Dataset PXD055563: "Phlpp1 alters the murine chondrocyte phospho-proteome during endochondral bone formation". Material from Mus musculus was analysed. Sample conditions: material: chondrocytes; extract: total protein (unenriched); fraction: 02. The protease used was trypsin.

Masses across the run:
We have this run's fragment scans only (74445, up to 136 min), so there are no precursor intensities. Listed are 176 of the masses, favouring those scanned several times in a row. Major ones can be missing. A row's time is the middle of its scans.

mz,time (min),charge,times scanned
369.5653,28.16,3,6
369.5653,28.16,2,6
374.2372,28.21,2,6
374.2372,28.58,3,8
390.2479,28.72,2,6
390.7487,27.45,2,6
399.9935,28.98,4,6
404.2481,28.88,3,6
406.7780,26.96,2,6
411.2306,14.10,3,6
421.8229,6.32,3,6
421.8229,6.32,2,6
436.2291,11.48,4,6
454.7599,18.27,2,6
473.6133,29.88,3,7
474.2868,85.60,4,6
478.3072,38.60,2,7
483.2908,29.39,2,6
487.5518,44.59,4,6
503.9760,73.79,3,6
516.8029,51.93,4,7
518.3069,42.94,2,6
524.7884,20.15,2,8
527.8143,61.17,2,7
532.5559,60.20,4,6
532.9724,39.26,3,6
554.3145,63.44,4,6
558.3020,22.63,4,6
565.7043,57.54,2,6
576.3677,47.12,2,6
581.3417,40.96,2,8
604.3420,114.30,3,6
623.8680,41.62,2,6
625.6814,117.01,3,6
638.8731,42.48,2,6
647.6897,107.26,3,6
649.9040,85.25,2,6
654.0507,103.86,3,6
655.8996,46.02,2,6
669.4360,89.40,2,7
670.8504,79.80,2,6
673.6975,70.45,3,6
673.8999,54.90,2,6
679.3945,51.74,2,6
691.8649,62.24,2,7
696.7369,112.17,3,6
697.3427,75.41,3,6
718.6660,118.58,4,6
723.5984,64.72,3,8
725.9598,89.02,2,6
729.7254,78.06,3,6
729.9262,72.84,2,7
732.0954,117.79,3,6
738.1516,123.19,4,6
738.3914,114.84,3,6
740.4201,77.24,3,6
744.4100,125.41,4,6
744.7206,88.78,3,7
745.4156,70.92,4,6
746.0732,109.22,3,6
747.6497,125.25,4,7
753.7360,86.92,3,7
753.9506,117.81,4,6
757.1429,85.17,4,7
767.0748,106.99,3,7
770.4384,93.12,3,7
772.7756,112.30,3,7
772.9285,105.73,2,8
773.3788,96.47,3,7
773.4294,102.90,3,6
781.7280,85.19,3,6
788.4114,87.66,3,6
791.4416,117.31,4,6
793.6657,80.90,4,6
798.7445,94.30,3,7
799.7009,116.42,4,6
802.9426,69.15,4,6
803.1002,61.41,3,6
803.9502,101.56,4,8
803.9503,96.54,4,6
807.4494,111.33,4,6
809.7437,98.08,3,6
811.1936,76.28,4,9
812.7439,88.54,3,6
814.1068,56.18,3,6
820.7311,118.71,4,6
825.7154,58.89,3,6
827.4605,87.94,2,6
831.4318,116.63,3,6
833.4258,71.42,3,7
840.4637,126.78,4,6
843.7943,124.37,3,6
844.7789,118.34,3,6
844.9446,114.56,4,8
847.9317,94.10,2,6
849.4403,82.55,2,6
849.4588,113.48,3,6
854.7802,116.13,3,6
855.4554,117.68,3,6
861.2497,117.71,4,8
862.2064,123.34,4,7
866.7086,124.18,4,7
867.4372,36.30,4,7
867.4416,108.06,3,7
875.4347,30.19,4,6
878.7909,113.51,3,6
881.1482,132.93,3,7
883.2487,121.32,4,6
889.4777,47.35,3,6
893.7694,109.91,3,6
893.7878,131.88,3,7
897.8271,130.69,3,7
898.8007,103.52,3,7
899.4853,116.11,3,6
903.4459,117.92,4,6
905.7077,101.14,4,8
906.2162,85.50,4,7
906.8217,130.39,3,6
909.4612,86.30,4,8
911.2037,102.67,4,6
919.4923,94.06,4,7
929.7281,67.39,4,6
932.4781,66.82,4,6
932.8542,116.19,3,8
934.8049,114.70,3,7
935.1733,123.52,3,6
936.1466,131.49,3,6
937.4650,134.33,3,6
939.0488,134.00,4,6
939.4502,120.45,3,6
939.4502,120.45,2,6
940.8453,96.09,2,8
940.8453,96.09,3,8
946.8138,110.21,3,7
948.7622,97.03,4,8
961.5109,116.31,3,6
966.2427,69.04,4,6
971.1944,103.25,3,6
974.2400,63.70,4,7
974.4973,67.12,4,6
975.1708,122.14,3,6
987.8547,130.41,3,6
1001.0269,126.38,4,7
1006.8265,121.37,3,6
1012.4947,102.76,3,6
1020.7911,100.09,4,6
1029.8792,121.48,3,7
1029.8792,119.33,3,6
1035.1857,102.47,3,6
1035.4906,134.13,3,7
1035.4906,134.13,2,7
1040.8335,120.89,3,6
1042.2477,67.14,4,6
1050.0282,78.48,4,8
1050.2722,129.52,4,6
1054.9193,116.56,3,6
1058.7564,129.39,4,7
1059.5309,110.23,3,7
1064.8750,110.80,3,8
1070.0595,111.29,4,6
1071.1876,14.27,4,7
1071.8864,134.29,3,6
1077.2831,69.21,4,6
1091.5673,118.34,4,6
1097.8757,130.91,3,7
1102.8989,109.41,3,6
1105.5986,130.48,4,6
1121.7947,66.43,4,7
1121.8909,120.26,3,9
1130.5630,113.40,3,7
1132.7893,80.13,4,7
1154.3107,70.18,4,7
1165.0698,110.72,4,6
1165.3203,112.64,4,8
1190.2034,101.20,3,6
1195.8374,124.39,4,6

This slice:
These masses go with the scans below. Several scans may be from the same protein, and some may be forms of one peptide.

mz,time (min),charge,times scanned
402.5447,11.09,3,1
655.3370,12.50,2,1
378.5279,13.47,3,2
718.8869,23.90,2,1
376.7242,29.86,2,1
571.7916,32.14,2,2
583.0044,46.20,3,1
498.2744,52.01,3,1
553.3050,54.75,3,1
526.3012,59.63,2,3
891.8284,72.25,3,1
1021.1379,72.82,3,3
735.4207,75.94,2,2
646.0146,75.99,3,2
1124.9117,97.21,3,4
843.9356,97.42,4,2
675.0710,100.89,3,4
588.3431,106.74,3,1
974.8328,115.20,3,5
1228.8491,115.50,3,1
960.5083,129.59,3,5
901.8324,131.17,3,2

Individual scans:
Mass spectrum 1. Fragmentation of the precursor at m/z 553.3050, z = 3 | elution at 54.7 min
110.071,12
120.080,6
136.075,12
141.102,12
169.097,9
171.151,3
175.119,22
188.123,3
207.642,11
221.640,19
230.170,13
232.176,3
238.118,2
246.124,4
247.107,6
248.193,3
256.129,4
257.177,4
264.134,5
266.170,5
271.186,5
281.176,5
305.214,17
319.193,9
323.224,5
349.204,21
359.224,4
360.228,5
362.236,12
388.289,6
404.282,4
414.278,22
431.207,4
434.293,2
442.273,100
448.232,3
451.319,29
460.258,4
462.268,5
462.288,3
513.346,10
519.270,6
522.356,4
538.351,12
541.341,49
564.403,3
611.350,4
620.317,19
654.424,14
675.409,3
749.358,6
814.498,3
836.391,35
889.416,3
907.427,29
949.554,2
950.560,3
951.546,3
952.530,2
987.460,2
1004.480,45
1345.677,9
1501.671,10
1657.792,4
Fragment matches:
* 175.119 = y1
* 448.232 = y3
* 519.270 = y4
* 620.317 = y5
* 749.358 = y6
* 836.391 = y7
* 907.427 = y8
* 1004.480 = y9
* 442.273 = b1
* 221.640 = b1^2+
* 541.341 = b2
* 654.424 = b3
* 431.207 = y3-17
* 889.416 = y8-18
* 987.460 = y9-17
* 414.278 = a1
* 513.346 = a2
* 141.102 = int. PA-28
* 169.097 = int. PA
* 238.118 = int. PAS-18
* 256.129 = int. PAS
* 110.071 = imm. H
* 305.214 = tag ion
Candidates:
1. (tmtpro)-HVLPASETAC(cam)LR | 0.99

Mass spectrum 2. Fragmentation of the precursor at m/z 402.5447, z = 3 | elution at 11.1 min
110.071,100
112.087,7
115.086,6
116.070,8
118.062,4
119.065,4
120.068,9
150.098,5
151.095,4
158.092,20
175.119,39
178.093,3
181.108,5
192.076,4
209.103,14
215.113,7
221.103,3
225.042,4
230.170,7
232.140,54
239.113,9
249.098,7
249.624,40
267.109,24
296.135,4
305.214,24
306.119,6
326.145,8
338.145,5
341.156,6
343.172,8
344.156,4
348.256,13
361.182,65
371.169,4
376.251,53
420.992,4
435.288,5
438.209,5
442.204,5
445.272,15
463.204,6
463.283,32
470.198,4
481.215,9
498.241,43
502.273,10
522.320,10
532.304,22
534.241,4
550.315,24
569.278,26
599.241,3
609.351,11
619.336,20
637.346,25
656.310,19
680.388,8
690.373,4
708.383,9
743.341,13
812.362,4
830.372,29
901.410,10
Fragment matches:
* 175.119 = y1
* 232.140 = y2
* 361.182 = y3
* 498.241 = y4
* 249.624 = y4^2+
* 569.278 = y5
* 656.310 = y6
* 743.341 = y7
* 830.372 = y8
* 376.251 = b1
* 463.283 = b2
* 550.315 = b3
* 637.346 = b4
* 708.383 = b5
* 158.092 = y1-17
* 215.113 = y2-17
* 343.172 = y3-18
* 344.156 = y3-17
* 481.215 = y4-17
* 812.362 = y8-18
* 445.272 = b2-18
* 532.304 = b3-18
* 619.336 = b4-18
* 690.373 = b5-18
* 348.256 = a1
* 435.288 = a2
* 522.320 = a3
* 609.351 = a4
* 680.388 = a5
* 181.108 = int. AH-28
* 209.103 = int. AH
* 239.113 = int. HE-28
* 249.098 = int. HE-18
* 267.109 = int. HE
* 296.135 = int. SAH
* 338.145 = int. AHE
* 110.071 = imm. H
* 112.087 = imm. R-17
* 305.214 = tag ion
Candidates:
1. (tmtpro)-ASSSAHEGR | 0.99

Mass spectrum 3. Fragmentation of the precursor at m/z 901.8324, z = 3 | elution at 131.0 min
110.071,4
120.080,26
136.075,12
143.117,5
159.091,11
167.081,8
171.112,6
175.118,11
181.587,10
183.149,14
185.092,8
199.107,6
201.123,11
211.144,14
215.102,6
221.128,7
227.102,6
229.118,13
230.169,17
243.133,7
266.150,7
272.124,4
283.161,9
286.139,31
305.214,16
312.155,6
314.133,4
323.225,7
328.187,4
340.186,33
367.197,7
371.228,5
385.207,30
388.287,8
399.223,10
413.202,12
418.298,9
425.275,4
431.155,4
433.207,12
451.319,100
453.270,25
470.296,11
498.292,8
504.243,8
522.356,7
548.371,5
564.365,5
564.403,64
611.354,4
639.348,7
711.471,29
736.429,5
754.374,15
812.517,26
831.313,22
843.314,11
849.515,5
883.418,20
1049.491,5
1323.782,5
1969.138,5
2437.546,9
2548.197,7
Fragment matches:
* 451.319 = y1
* 564.403 = y2
* 711.471 = y3
* 812.517 = y4
* 1323.782 = y9
* 215.102 = b2
* 328.187 = b3
* 385.207 = b4
* 498.292 = b5
* 367.197 = b4-18
* 470.296 = a5
* 286.139 = int. DLG
* 314.133 = int. EPS
* 340.186 = int. PLE
* 399.223 = int. DLGI
* 413.202 = int. EPSV
* 431.155 = int. WDE
* 453.270 = int. IPLE
* 639.348 = int. PLELW
* 754.374 = int. PLELWD
* 120.080 = imm. F
* 159.091 = imm. W
* 305.214 = tag ion
Candidates:
1. VDLGIPLELWDEPSVEVTFLK(tmtpro) | 0.90

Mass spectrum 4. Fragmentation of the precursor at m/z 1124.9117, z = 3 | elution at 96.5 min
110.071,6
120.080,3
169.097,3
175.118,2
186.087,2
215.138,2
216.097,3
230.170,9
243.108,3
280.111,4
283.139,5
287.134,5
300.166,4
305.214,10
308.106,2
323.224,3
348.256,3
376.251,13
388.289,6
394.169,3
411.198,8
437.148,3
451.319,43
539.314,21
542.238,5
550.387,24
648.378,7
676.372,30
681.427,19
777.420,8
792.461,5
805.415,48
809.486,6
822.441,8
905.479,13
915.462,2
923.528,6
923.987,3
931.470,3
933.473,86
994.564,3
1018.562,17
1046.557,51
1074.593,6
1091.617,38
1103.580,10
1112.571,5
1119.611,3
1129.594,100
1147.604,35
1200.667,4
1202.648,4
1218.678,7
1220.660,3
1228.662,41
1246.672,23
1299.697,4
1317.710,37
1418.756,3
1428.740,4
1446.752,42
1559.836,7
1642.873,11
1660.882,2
Fragment matches:
* 451.319 = y1
* 550.387 = y2
* 681.427 = y3
* 809.486 = y4
* 923.528 = y5
* 994.564 = y6
* 1091.617 = y7
* 1220.660 = y8
* 376.251 = b1
* 539.314 = b2
* 676.372 = b3
* 805.415 = b4
* 933.473 = b5
* 1046.557 = b6
* 1147.604 = b7
* 1246.672 = b8
* 1317.710 = b9
* 1446.752 = b10
* 1559.836 = b11
* 1660.882 = b12
* 792.461 = y4-17
* 1074.593 = y7-17
* 1202.648 = y8-18
* 915.462 = b5-18
* 1129.594 = b7-18
* 1228.662 = b8-18
* 1299.697 = b9-18
* 1428.740 = b10-18
* 1642.873 = b12-18
* 348.256 = a1
* 648.378 = a3
* 777.420 = a4
* 905.479 = a5
* 1018.562 = a6
* 1119.611 = a7
* 1218.678 = a8
* 1418.756 = a10
* 169.097 = int. PA
* 186.087 = int. NA
* 215.138 = int. LT
* 216.097 = int. TN
* 243.108 = int. NQ
* 280.111 = int. C(cam)F-28
* 283.139 = int. PAN
* 287.134 = int. TNA
* 308.106 = int. C(cam)F
* 411.198 = int. PANQ
* 437.148 = int. C(cam)FE
* 542.238 = int. PANQM
* 110.071 = imm. H
* 120.080 = imm. F
* 305.214 = tag ion
Candidates:
1. (tmtpro)-AYHEQLTVAEITNAC(cam)FEPANQMVK(tmtpro) | 0.99

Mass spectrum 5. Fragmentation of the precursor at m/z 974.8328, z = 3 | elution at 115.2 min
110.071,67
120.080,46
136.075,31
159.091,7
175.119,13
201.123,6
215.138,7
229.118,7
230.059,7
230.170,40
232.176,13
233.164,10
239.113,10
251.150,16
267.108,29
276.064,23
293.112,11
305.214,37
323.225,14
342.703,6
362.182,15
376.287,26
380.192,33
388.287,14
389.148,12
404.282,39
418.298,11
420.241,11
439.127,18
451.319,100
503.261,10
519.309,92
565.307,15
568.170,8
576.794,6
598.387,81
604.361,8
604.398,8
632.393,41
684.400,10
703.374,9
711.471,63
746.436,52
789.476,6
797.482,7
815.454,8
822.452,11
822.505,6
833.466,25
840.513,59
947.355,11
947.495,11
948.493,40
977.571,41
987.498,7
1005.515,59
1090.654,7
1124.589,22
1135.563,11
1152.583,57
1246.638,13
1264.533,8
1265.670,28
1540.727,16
Fragment matches:
* 451.319 = y1
* 598.387 = y2
* 711.471 = y3
* 840.513 = y4
* 977.571 = y5
* 1090.654 = y6
* 404.282 = b1
* 519.309 = b2
* 632.393 = b3
* 746.436 = b4
* 833.466 = b5
* 948.493 = b6
* 1005.515 = b7
* 1152.583 = b8
* 1265.670 = b9
* 1540.727 = b11
* 822.505 = y4-18
* 815.454 = b5-18
* 987.498 = b7-18
* 1135.563 = b8-17
* 376.287 = a1
* 604.398 = a3
* 1124.589 = a8
* 201.123 = int. DL-28
* 229.118 = int. DL
* 239.113 = int. HE-28
* 251.150 = int. LH
* 267.108 = int. HE
* 276.064 = int. C(cam)D
* 293.112 = int. YE
* 362.182 = int. ELH-18
* 380.192 = int. ELH
* 389.148 = int. IC(cam)D
* 439.127 = int. C(cam)DY
* 568.170 = int. C(cam)DYE
* 110.071 = imm. H
* 120.080 = imm. F
* 136.075 = imm. Y
* 305.214 = tag ion
Candidates:
1. (tmtpro)-VDLNSN(deam)GFIC(cam)DYELHELFK(tmtpro) | 0.99

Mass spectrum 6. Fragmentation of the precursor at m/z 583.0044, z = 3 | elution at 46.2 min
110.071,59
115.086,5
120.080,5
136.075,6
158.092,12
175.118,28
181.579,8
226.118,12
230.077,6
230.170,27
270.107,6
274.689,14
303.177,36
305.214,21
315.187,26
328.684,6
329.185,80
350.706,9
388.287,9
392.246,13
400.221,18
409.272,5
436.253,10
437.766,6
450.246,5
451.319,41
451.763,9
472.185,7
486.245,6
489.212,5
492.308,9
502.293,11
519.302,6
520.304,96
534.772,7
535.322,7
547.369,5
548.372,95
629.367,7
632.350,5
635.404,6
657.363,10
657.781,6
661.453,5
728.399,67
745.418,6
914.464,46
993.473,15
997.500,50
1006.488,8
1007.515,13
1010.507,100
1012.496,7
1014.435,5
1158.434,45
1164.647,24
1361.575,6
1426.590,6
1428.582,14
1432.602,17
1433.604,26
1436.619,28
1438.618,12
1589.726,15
Fragment matches:
* 451.319 = y1
* 548.372 = y2
* 274.689 = y2^2+
* 661.453 = y3
* 392.246 = b1
* 520.304 = b2
* 657.363 = b3
* 329.185 = b3^2+
* 728.399 = b4
* 400.221 = b5^2+
* 914.464 = b6
* 502.293 = b2-18
* 997.500 = b7-18
* 534.772 = b8-18^2+
* 492.308 = a2
* 629.367 = a3
* 110.071 = imm. H
* 305.214 = tag ion
Candidates:
1. (tmtpro)-SQHAADTALPK(tmtpro) | 0.99

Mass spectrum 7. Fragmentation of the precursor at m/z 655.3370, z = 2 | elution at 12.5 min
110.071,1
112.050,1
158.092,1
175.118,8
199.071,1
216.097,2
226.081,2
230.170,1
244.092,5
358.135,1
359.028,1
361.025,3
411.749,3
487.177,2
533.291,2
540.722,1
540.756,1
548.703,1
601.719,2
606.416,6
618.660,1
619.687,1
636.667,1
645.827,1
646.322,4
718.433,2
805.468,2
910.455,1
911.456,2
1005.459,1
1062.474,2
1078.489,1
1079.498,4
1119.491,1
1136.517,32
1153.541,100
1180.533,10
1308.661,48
Fragment matches:
* 175.118 = y1
* 244.092 = b2
* 358.135 = b3
* 487.177 = b4
* 158.092 = y1-17
* 226.081 = b2-18
* 216.097 = a2
* 646.322 = precursor-18^2+
Candidates:
1. NENESEK(tmtpro)R | 0.55
2. something else | 0.45

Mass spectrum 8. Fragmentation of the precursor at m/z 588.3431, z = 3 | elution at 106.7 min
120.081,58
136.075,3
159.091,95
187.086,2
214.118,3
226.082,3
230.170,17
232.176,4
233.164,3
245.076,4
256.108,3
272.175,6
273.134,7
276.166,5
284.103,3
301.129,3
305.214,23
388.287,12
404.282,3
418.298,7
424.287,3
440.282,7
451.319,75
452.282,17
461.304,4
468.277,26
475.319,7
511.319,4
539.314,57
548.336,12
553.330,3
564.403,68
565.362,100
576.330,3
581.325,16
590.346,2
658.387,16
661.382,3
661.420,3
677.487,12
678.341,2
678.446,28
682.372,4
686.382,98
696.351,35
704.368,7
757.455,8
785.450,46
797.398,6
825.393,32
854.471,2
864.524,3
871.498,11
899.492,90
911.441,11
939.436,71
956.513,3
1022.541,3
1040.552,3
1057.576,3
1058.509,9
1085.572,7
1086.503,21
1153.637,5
Fragment matches:
* 451.319 = y1
* 565.362 = y2
* 678.446 = y3
* 864.524 = y4
* 468.277 = b1
* 539.314 = b2
* 686.382 = b3
* 785.450 = b4
* 899.492 = b5
* 1085.572 = b6
* 548.336 = y2-17
* 661.420 = y3-17
* 440.282 = a1
* 511.319 = a2
* 658.387 = a3
* 757.455 = a4
* 871.498 = a5
* 1057.576 = a6
* 214.118 = int. VN
* 273.134 = int. NW-28
* 301.129 = int. NW
* 120.081 = imm. F
* 136.075 = imm. Y
* 159.091 = imm. W
* 305.214 = tag ion
Candidates:
1. (tmtpro)-YAFVNWINK(tmtpro) | 0.99
Looks chimeric with: (tmtpro)-FEDENFILK(tmtpro)/3 at m/z 588.33, with y2 564.403, b2 581.325, y3 677.487, b3 696.351, b4 825.393, b5 939.436, b6 1086.503

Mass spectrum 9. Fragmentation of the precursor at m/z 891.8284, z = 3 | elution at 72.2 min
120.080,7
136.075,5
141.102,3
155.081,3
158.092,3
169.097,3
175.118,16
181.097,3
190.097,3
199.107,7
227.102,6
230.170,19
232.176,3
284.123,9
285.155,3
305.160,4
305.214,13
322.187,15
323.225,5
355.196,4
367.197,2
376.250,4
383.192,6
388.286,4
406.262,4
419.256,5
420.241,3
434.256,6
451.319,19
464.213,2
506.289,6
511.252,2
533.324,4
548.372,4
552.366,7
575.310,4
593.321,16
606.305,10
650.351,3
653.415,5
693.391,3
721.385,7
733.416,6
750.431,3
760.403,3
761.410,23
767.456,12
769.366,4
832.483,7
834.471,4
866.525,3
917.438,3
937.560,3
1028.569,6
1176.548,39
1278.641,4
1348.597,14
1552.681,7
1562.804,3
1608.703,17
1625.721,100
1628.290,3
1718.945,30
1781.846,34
Fragment matches:
* 451.319 = y1
* 552.366 = y2
* 653.415 = y3
* 767.456 = y4
* 866.525 = y5
* 937.560 = y6
* 419.256 = b1
* 506.289 = b2
* 593.321 = b3
* 761.410 = b5
* 1028.569 = b8
* 750.431 = y4-17
* 575.310 = b3-18
* 733.416 = a5
* 305.214 = tag ion
Candidates:
1. (tmtpro)-NSSPAVPAPTPEGVQAVNTTK(tmtpro) | 0.99

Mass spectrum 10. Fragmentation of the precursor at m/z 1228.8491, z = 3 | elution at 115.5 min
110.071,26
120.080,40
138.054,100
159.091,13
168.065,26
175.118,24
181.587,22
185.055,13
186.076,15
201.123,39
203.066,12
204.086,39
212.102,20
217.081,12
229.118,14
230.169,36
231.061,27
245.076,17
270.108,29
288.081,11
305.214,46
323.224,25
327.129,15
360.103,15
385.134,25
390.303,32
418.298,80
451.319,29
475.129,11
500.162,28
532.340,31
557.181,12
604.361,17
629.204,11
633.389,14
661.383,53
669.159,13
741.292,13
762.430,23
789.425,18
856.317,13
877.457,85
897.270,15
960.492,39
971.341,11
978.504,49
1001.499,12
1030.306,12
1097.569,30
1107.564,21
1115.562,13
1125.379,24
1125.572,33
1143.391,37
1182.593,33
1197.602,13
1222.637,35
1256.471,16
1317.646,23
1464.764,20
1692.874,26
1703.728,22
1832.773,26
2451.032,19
Fragment matches: none made
Candidates: no reliable match

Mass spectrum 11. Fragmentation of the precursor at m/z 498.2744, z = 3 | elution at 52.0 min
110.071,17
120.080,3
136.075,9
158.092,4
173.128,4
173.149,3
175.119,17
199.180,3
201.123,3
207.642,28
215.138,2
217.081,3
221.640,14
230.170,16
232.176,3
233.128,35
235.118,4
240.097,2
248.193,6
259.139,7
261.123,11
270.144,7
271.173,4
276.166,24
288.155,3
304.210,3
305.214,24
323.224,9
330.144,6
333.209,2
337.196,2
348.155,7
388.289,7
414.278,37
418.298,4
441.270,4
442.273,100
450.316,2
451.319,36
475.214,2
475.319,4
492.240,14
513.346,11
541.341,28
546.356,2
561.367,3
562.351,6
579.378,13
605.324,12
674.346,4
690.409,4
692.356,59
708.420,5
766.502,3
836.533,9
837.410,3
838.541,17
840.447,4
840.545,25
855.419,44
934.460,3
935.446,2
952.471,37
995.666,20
Fragment matches:
* 175.119 = y1
* 276.166 = y2
* 492.240 = y4
* 605.324 = y5
* 692.356 = y6
* 855.419 = y7
* 952.471 = y8
* 442.273 = b1
* 221.640 = b1^2+
* 541.341 = b2
* 271.173 = b2^2+
* 158.092 = y1-17
* 259.139 = y2-17
* 475.214 = y4-17
* 674.346 = y6-18
* 837.410 = y7-18
* 934.460 = y8-18
* 935.446 = y8-17
* 414.278 = a1
* 513.346 = a2
* 173.128 = int. SL-28
* 201.123 = int. SL
* 217.081 = int. SE
* 233.128 = int. PY-28
* 261.123 = int. PY
* 270.144 = int. SLS-18
* 288.155 = int. SLS
* 330.144 = int. PYS-18
* 348.155 = int. PYS
* 110.071 = imm. H
* 136.075 = imm. Y
* 305.214 = tag ion
Candidates:
1. (tmtpro)-HVPYSLSETR | 0.99

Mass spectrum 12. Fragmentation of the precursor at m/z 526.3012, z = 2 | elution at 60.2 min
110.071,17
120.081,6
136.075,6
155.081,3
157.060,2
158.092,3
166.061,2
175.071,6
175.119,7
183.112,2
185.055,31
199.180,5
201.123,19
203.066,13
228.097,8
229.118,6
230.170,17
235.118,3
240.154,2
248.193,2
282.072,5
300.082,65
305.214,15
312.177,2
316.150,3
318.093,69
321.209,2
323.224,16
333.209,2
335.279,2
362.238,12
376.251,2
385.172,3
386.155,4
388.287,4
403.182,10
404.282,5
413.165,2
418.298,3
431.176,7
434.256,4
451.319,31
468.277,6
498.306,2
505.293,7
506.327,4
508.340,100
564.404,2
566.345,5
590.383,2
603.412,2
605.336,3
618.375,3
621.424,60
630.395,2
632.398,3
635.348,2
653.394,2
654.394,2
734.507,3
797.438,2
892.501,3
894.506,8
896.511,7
Fragment matches:
* 451.319 = y1
* 508.340 = y2
* 621.424 = y3
* 734.507 = y4
* 203.066 = b2
* 318.093 = b3
* 431.176 = b4
* 603.412 = y3-18
* 185.055 = b2-18
* 300.082 = b3-18
* 413.165 = b4-18
* 175.071 = a2
* 403.182 = a4
* 201.123 = int. DI-28
* 229.118 = int. DI
* 316.150 = int. SDI
* 305.214 = tag ion
Candidates:
1. DSDILGK(tmtpro) | 0.98

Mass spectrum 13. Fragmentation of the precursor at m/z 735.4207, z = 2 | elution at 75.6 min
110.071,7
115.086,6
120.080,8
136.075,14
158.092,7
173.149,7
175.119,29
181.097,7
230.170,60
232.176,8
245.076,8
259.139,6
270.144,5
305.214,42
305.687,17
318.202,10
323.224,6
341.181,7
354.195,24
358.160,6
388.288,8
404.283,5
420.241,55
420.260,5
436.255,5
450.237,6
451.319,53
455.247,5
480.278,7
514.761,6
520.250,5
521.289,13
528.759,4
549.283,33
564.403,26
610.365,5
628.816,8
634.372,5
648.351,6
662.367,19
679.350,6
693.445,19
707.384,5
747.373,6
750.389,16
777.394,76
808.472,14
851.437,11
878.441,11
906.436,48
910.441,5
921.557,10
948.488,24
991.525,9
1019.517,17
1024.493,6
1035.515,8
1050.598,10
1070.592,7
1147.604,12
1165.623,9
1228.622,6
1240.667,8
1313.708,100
Fragment matches:
* 451.319 = y1
* 564.403 = y2
* 693.445 = y3
* 808.472 = y4
* 921.557 = y5
* 1050.598 = y6
* 420.241 = b1
* 549.283 = b2
* 662.367 = b3
* 777.394 = b4
* 906.436 = b5
* 1019.517 = b6
* 521.289 = a2
* 634.372 = a3
* 878.441 = a5
* 991.525 = a6
* 358.160 = int. ELD
* 305.214 = tag ion
Candidates:
1. (tmtpro)-DELDELK(tmtpro) | 0.99

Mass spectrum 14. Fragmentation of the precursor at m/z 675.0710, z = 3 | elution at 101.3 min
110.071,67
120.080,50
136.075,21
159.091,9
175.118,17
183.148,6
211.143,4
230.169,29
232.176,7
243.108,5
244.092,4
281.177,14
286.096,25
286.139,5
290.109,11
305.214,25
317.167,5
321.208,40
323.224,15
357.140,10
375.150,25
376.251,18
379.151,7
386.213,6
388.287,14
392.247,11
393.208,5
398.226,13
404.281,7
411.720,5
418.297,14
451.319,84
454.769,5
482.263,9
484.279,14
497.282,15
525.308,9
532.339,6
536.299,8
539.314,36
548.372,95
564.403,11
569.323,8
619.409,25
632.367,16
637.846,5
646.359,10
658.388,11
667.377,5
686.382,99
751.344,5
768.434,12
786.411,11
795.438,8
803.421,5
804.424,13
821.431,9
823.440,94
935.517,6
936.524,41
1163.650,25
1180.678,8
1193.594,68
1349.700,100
Fragment matches:
* 451.319 = y1
* 548.372 = y2
* 619.409 = y3
* 376.251 = b1
* 539.314 = b2
* 686.382 = b3
* 823.440 = b4
* 936.524 = b5
* 525.308 = b6^2+
* 1163.650 = b7
* 646.359 = b8^2+
* 637.846 = b8-17^2+
* 658.388 = a3
* 243.108 = int. NQ
* 110.071 = imm. H
* 120.080 = imm. F
* 136.075 = imm. Y
* 305.214 = tag ion
Candidates:
1. (tmtpro)-AYFHLLNQIAPK(tmtpro) | 0.99
Looks chimeric with: (tmtpro)-SSGPTSLFAVTVAPPGAR/3 at m/z 673.71, with y1 175.118, y5 497.282, b3 536.299, y8 768.434, b6 821.431

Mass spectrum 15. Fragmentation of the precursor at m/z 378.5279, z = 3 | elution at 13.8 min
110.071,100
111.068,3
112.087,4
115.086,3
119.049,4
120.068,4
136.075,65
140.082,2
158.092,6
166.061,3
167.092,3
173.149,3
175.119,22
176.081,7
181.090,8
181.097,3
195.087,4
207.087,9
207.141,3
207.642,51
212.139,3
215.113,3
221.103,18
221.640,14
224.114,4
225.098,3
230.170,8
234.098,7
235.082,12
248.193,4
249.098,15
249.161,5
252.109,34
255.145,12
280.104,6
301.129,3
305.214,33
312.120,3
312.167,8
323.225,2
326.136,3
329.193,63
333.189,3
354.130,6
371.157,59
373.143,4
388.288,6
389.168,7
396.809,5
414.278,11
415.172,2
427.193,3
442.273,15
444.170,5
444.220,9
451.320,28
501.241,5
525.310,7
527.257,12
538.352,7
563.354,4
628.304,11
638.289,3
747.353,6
Fragment matches:
* 175.119 = y1
* 329.193 = y3
* 444.220 = y4
* 442.273 = b1
* 221.640 = b1^2+
* 158.092 = y1-17
* 255.145 = y2-17
* 312.167 = y3-17
* 427.193 = y4-17
* 527.257 = y5-64
* 628.304 = y6-64
* 525.310 = b2-18
* 414.278 = a1
* 110.071 = imm. H
* 112.087 = imm. R-17
* 305.214 = tag ion
Candidates:
1. (tmtpro)-HTM(ox)DGPR | 0.95

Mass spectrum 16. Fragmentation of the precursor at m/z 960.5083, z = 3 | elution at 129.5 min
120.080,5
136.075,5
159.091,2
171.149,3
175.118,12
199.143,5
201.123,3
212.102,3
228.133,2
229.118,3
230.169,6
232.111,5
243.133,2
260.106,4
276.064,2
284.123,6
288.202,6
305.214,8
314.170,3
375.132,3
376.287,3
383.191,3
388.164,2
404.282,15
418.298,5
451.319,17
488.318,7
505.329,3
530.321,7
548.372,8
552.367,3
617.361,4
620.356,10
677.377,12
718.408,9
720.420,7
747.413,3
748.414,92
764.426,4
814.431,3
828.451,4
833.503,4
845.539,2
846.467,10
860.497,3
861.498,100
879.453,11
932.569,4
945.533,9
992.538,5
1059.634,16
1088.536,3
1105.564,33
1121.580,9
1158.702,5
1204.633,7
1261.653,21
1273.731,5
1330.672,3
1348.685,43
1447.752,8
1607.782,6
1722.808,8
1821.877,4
Fragment matches:
* 451.319 = y1
* 552.367 = y2
* 814.431 = y4
* 404.282 = b1
* 764.426 = b4
* 879.453 = b5
* 992.538 = b6
* 1121.580 = b7
* 1105.564 = y17-18^2+
* 376.287 = a1
* 305.214 = tag ion
Candidates:
1. (tmtpro)-VC(cam)SIDLEIDSLSSLLDDM(ox)TK(tmtpro) isolated at M+1 | 0.80
2. something else | 0.20

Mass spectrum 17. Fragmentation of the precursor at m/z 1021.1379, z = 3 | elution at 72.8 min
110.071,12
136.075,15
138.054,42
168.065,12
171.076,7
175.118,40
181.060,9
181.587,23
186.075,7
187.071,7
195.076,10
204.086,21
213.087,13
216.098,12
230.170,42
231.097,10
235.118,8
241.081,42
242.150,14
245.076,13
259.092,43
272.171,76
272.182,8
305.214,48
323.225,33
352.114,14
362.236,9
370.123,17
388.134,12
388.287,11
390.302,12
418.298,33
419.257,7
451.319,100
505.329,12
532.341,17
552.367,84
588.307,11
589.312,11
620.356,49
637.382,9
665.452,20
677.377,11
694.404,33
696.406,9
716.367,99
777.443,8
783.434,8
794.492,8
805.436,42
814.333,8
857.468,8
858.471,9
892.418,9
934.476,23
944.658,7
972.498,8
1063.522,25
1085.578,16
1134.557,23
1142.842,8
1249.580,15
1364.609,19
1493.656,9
Fragment matches:
* 451.319 = y1
* 552.367 = y2
* 665.452 = y3
* 794.492 = y4
* 418.298 = b1
* 505.329 = b2
* 620.356 = b3
* 677.377 = b4
* 805.436 = b5
* 934.476 = b6
* 1063.522 = b7
* 1134.557 = b8
* 1249.580 = b9
* 1364.609 = b10
* 1493.656 = b11
* 390.302 = a1
* 777.443 = a5
* 370.123 = int. EEE-18
* 388.134 = int. EEE
* 305.214 = tag ion
Candidates:
1. (tmtpro)-ISDGQEEADDEEEEEEEEITK(tmtpro) | 0.99

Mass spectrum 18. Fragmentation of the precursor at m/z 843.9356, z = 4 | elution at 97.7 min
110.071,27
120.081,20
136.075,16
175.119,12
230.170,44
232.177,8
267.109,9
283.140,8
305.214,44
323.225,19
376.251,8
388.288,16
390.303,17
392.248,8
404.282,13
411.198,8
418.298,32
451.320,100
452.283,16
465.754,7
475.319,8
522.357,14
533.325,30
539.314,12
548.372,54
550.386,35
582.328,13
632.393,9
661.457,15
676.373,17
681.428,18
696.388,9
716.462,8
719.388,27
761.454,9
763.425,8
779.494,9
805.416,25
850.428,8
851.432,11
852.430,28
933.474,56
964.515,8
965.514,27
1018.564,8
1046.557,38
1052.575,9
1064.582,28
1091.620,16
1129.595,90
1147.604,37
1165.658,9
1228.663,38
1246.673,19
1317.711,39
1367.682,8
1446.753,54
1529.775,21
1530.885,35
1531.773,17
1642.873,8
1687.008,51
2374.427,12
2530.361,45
Same neutral mass as scan 4, at another charge. Recurring here: scan 4's b7, b8, b9, b10, y1, y2, y3 and y7.
Fragment matches:
* 451.320 = y1
* 550.386 = y2
* 681.428 = y3
* 1091.620 = y7
* 376.251 = b1
* 539.314 = b2
* 676.373 = b3
* 805.416 = b4
* 933.474 = b5
* 1046.557 = b6
* 1147.604 = b7
* 1246.673 = b8
* 1317.711 = b9
* 1446.753 = b10
* 1129.595 = b7-18
* 1228.663 = b8-18
* 1642.873 = b12-18
* 1018.564 = a6
* 267.109 = int. HE
* 283.140 = int. PAN
* 411.198 = int. PANQ
* 110.071 = imm. H
* 120.081 = imm. F
* 136.075 = imm. Y
* 305.214 = tag ion
Candidates:
1. (tmtpro)-AYHEQLTVAEITNAC(cam)FEPANQMVK(tmtpro) | 0.99

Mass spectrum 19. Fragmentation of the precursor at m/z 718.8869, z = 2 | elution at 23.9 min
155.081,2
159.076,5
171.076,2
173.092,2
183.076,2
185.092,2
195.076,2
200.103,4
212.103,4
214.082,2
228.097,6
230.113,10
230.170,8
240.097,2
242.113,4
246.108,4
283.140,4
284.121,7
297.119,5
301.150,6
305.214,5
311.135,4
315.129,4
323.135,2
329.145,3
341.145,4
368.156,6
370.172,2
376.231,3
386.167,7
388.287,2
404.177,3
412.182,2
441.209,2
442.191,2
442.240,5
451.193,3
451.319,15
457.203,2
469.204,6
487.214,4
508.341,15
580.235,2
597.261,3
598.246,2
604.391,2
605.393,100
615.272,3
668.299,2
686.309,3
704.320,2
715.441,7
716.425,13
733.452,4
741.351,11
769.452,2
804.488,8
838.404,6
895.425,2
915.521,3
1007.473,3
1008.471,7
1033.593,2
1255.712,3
Fragment matches:
* 451.319 = y1
* 508.341 = y2
* 605.393 = y3
* 733.452 = y4
* 804.488 = y5
* 1033.593 = y7
* 159.076 = b2
* 246.108 = b3
* 404.177 = b5
* 704.320 = b8
* 715.441 = y4-18
* 716.425 = y4-17
* 915.521 = y6-17
* 228.097 = b3-18
* 315.129 = b4-18
* 386.167 = b5-18
* 487.214 = b6-18
* 615.272 = b7-18
* 686.309 = b8-18
* 155.081 = int. PG
* 173.092 = int. AT
* 200.103 = int. QA
* 212.103 = int. TQ-18
* 230.113 = int. TQ
* 283.140 = int. QPG
* 301.150 = int. ATQ
* 305.214 = tag ion
Candidates:
1. TGSSATQAQPGK(tmtpro) | 0.99

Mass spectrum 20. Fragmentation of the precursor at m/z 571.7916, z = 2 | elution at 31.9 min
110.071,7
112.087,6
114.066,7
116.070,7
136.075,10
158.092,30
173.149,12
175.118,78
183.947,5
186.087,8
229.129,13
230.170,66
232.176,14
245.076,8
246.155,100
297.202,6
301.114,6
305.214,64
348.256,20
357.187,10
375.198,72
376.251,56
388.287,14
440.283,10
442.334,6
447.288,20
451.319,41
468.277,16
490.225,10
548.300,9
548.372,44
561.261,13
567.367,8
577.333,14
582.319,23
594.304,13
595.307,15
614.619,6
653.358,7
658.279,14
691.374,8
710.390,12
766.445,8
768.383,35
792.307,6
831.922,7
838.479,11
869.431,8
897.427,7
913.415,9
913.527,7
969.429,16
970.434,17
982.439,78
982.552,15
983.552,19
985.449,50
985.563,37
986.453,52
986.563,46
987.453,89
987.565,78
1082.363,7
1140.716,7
Fragment matches:
* 175.118 = y1
* 246.155 = y2
* 375.198 = y3
* 490.225 = y4
* 561.261 = y5
* 468.277 = b1
* 582.319 = b2
* 653.358 = b3
* 768.383 = b4
* 897.427 = b5
* 158.092 = y1-17
* 229.129 = y2-17
* 357.187 = y3-18
* 658.279 = y6-17
* 440.283 = a1
* 869.431 = a5
* 301.114 = int. NAD
* 112.087 = imm. R-17
* 136.075 = imm. Y
* 305.214 = tag ion
Candidates:
1. (tmtpro)-YNADEAR | 0.99

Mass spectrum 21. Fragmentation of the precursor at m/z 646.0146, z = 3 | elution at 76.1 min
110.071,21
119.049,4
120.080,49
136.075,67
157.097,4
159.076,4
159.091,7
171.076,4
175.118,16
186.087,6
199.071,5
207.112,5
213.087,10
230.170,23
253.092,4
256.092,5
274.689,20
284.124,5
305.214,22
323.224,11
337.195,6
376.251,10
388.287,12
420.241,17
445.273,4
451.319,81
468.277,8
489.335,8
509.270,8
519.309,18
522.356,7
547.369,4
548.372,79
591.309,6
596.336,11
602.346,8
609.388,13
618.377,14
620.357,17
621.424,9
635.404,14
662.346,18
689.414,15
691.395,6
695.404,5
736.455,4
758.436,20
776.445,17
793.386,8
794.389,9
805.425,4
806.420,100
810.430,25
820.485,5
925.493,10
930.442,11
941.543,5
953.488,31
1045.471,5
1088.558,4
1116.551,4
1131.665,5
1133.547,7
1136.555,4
Fragment matches:
* 451.319 = y1
* 548.372 = y2
* 274.689 = y2^2+
* 635.404 = y3
* 820.485 = y5
* 420.241 = b1
* 519.309 = b2
* 620.357 = b3
* 691.395 = b4
* 806.420 = b5
* 953.488 = b6
* 1116.551 = b7
* 618.377 = y3-17
* 602.346 = b3-18
* 925.493 = a6
* 1088.558 = a7
* 186.087 = int. GQ
* 120.080 = imm. F
* 136.075 = imm. Y
* 305.214 = tag ion
Candidates:
1. (tmtpro)-DVTADFYGQSPK(tmtpro) | 0.99
Looks chimeric with: (tmtpro)-M(ox)GPLGLDHMASSIER/3 at m/z 645.33, with y1 175.118, b2 509.270, y5 591.309, y6 662.346, y7 793.386, y8 930.442, y9 1045.471

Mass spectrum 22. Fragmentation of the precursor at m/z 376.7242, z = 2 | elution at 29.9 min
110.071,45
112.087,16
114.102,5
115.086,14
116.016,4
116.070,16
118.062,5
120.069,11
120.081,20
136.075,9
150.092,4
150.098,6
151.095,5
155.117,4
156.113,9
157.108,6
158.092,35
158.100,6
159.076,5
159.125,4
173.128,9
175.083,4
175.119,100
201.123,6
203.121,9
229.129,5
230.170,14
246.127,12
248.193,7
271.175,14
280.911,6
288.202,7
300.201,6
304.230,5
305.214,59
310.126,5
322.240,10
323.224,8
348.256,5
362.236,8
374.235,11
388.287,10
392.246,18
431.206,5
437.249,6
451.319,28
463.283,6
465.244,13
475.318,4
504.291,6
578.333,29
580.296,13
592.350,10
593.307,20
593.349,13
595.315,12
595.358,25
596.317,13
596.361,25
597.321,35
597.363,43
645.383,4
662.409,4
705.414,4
Fragment matches: none made
Candidates: no confident match

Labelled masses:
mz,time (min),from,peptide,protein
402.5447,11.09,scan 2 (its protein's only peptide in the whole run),(tmtpro)-ASSSAHEGR,Rere (rests on one peptide)
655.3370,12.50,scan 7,NENESEK(tmtpro)R (uncertain),"Eif1ax (or a close relative), if the peptide is right"
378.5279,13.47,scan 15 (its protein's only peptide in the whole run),(tmtpro)-HTM(ox)DGPR,Hs2st1 (rests on one peptide)
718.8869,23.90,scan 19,TGSSATQAQPGK(tmtpro),Tcof1
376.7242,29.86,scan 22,not assigned,-
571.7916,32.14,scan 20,(tmtpro)-YNADEAR,Eif1ax (or a close relative)
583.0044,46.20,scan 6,(tmtpro)-SQHAADTALPK(tmtpro),Tcof1
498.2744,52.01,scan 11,(tmtpro)-HVPYSLSETR,Cnpy4
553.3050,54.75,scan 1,(tmtpro)-HVLPASETAC(cam)LR,Cnpy4
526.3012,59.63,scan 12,DSDILGK(tmtpro),Hspe1
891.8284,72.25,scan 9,(tmtpro)-NSSPAVPAPTPEGVQAVNTTK(tmtpro),Tcof1
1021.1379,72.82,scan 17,(tmtpro)-ISDGQEEADDEEEEEEEEITK(tmtpro),Cnpy4
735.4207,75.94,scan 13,(tmtpro)-DELDELK(tmtpro),Pls3 (or a close relative)
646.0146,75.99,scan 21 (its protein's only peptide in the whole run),(tmtpro)-DVTADFYGQSPK(tmtpro),Dpp7 (rests on one peptide)
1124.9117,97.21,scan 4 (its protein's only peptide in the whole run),(tmtpro)-AYHEQLTVAEITNAC(cam)FEPANQMVK(tmtpro),Tuba1c (rests on one peptide)
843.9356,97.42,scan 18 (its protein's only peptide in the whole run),(tmtpro)-AYHEQLTVAEITNAC(cam)FEPANQMVK(tmtpro),Tuba1c (rests on one peptide)
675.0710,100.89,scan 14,(tmtpro)-AYFHLLNQIAPK(tmtpro),Pls3 (or a close relative)
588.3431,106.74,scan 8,(tmtpro)-YAFVNWINK(tmtpro),Pls3 (or a close relative)
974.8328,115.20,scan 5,(tmtpro)-VDLNSN(deam)GFIC(cam)DYELHELFK(tmtpro),Pls3
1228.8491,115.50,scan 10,not assigned,-
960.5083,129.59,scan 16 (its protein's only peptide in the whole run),(tmtpro)-VC(cam)SIDLEIDSLSSLLDDM(ox)TK(tmtpro) isolated at M+1 (uncertain),"Zyx, if the peptide is right (rests on one peptide)"
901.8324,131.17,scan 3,VDLGIPLELWDEPSVEVTFLK(tmtpro),Cnpy4

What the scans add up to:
- Scans 1, 3, 11 and 17: 4 peptides of Protein canopy homolog 4 (Cnpy4, Q8BQ47). These scans cover residues 82-91, 139-159, 193-204 and 213-233 of its 245 residues.
- Scans 5, 8, 13 and 14: 4 peptides of Plastin-3 (Pls3, Q99K51). These scans cover residues 12-18, 24-42, 127-135 and 301-312 of its 630 residues. 3 of the peptides could also come from a close relative.
- Scans 6, 9 and 19: 3 peptides of Treacle protein (Tcof1, O08784). These scans cover residues 807-818, 851-871 and 1093-1103 of its 1320 residues.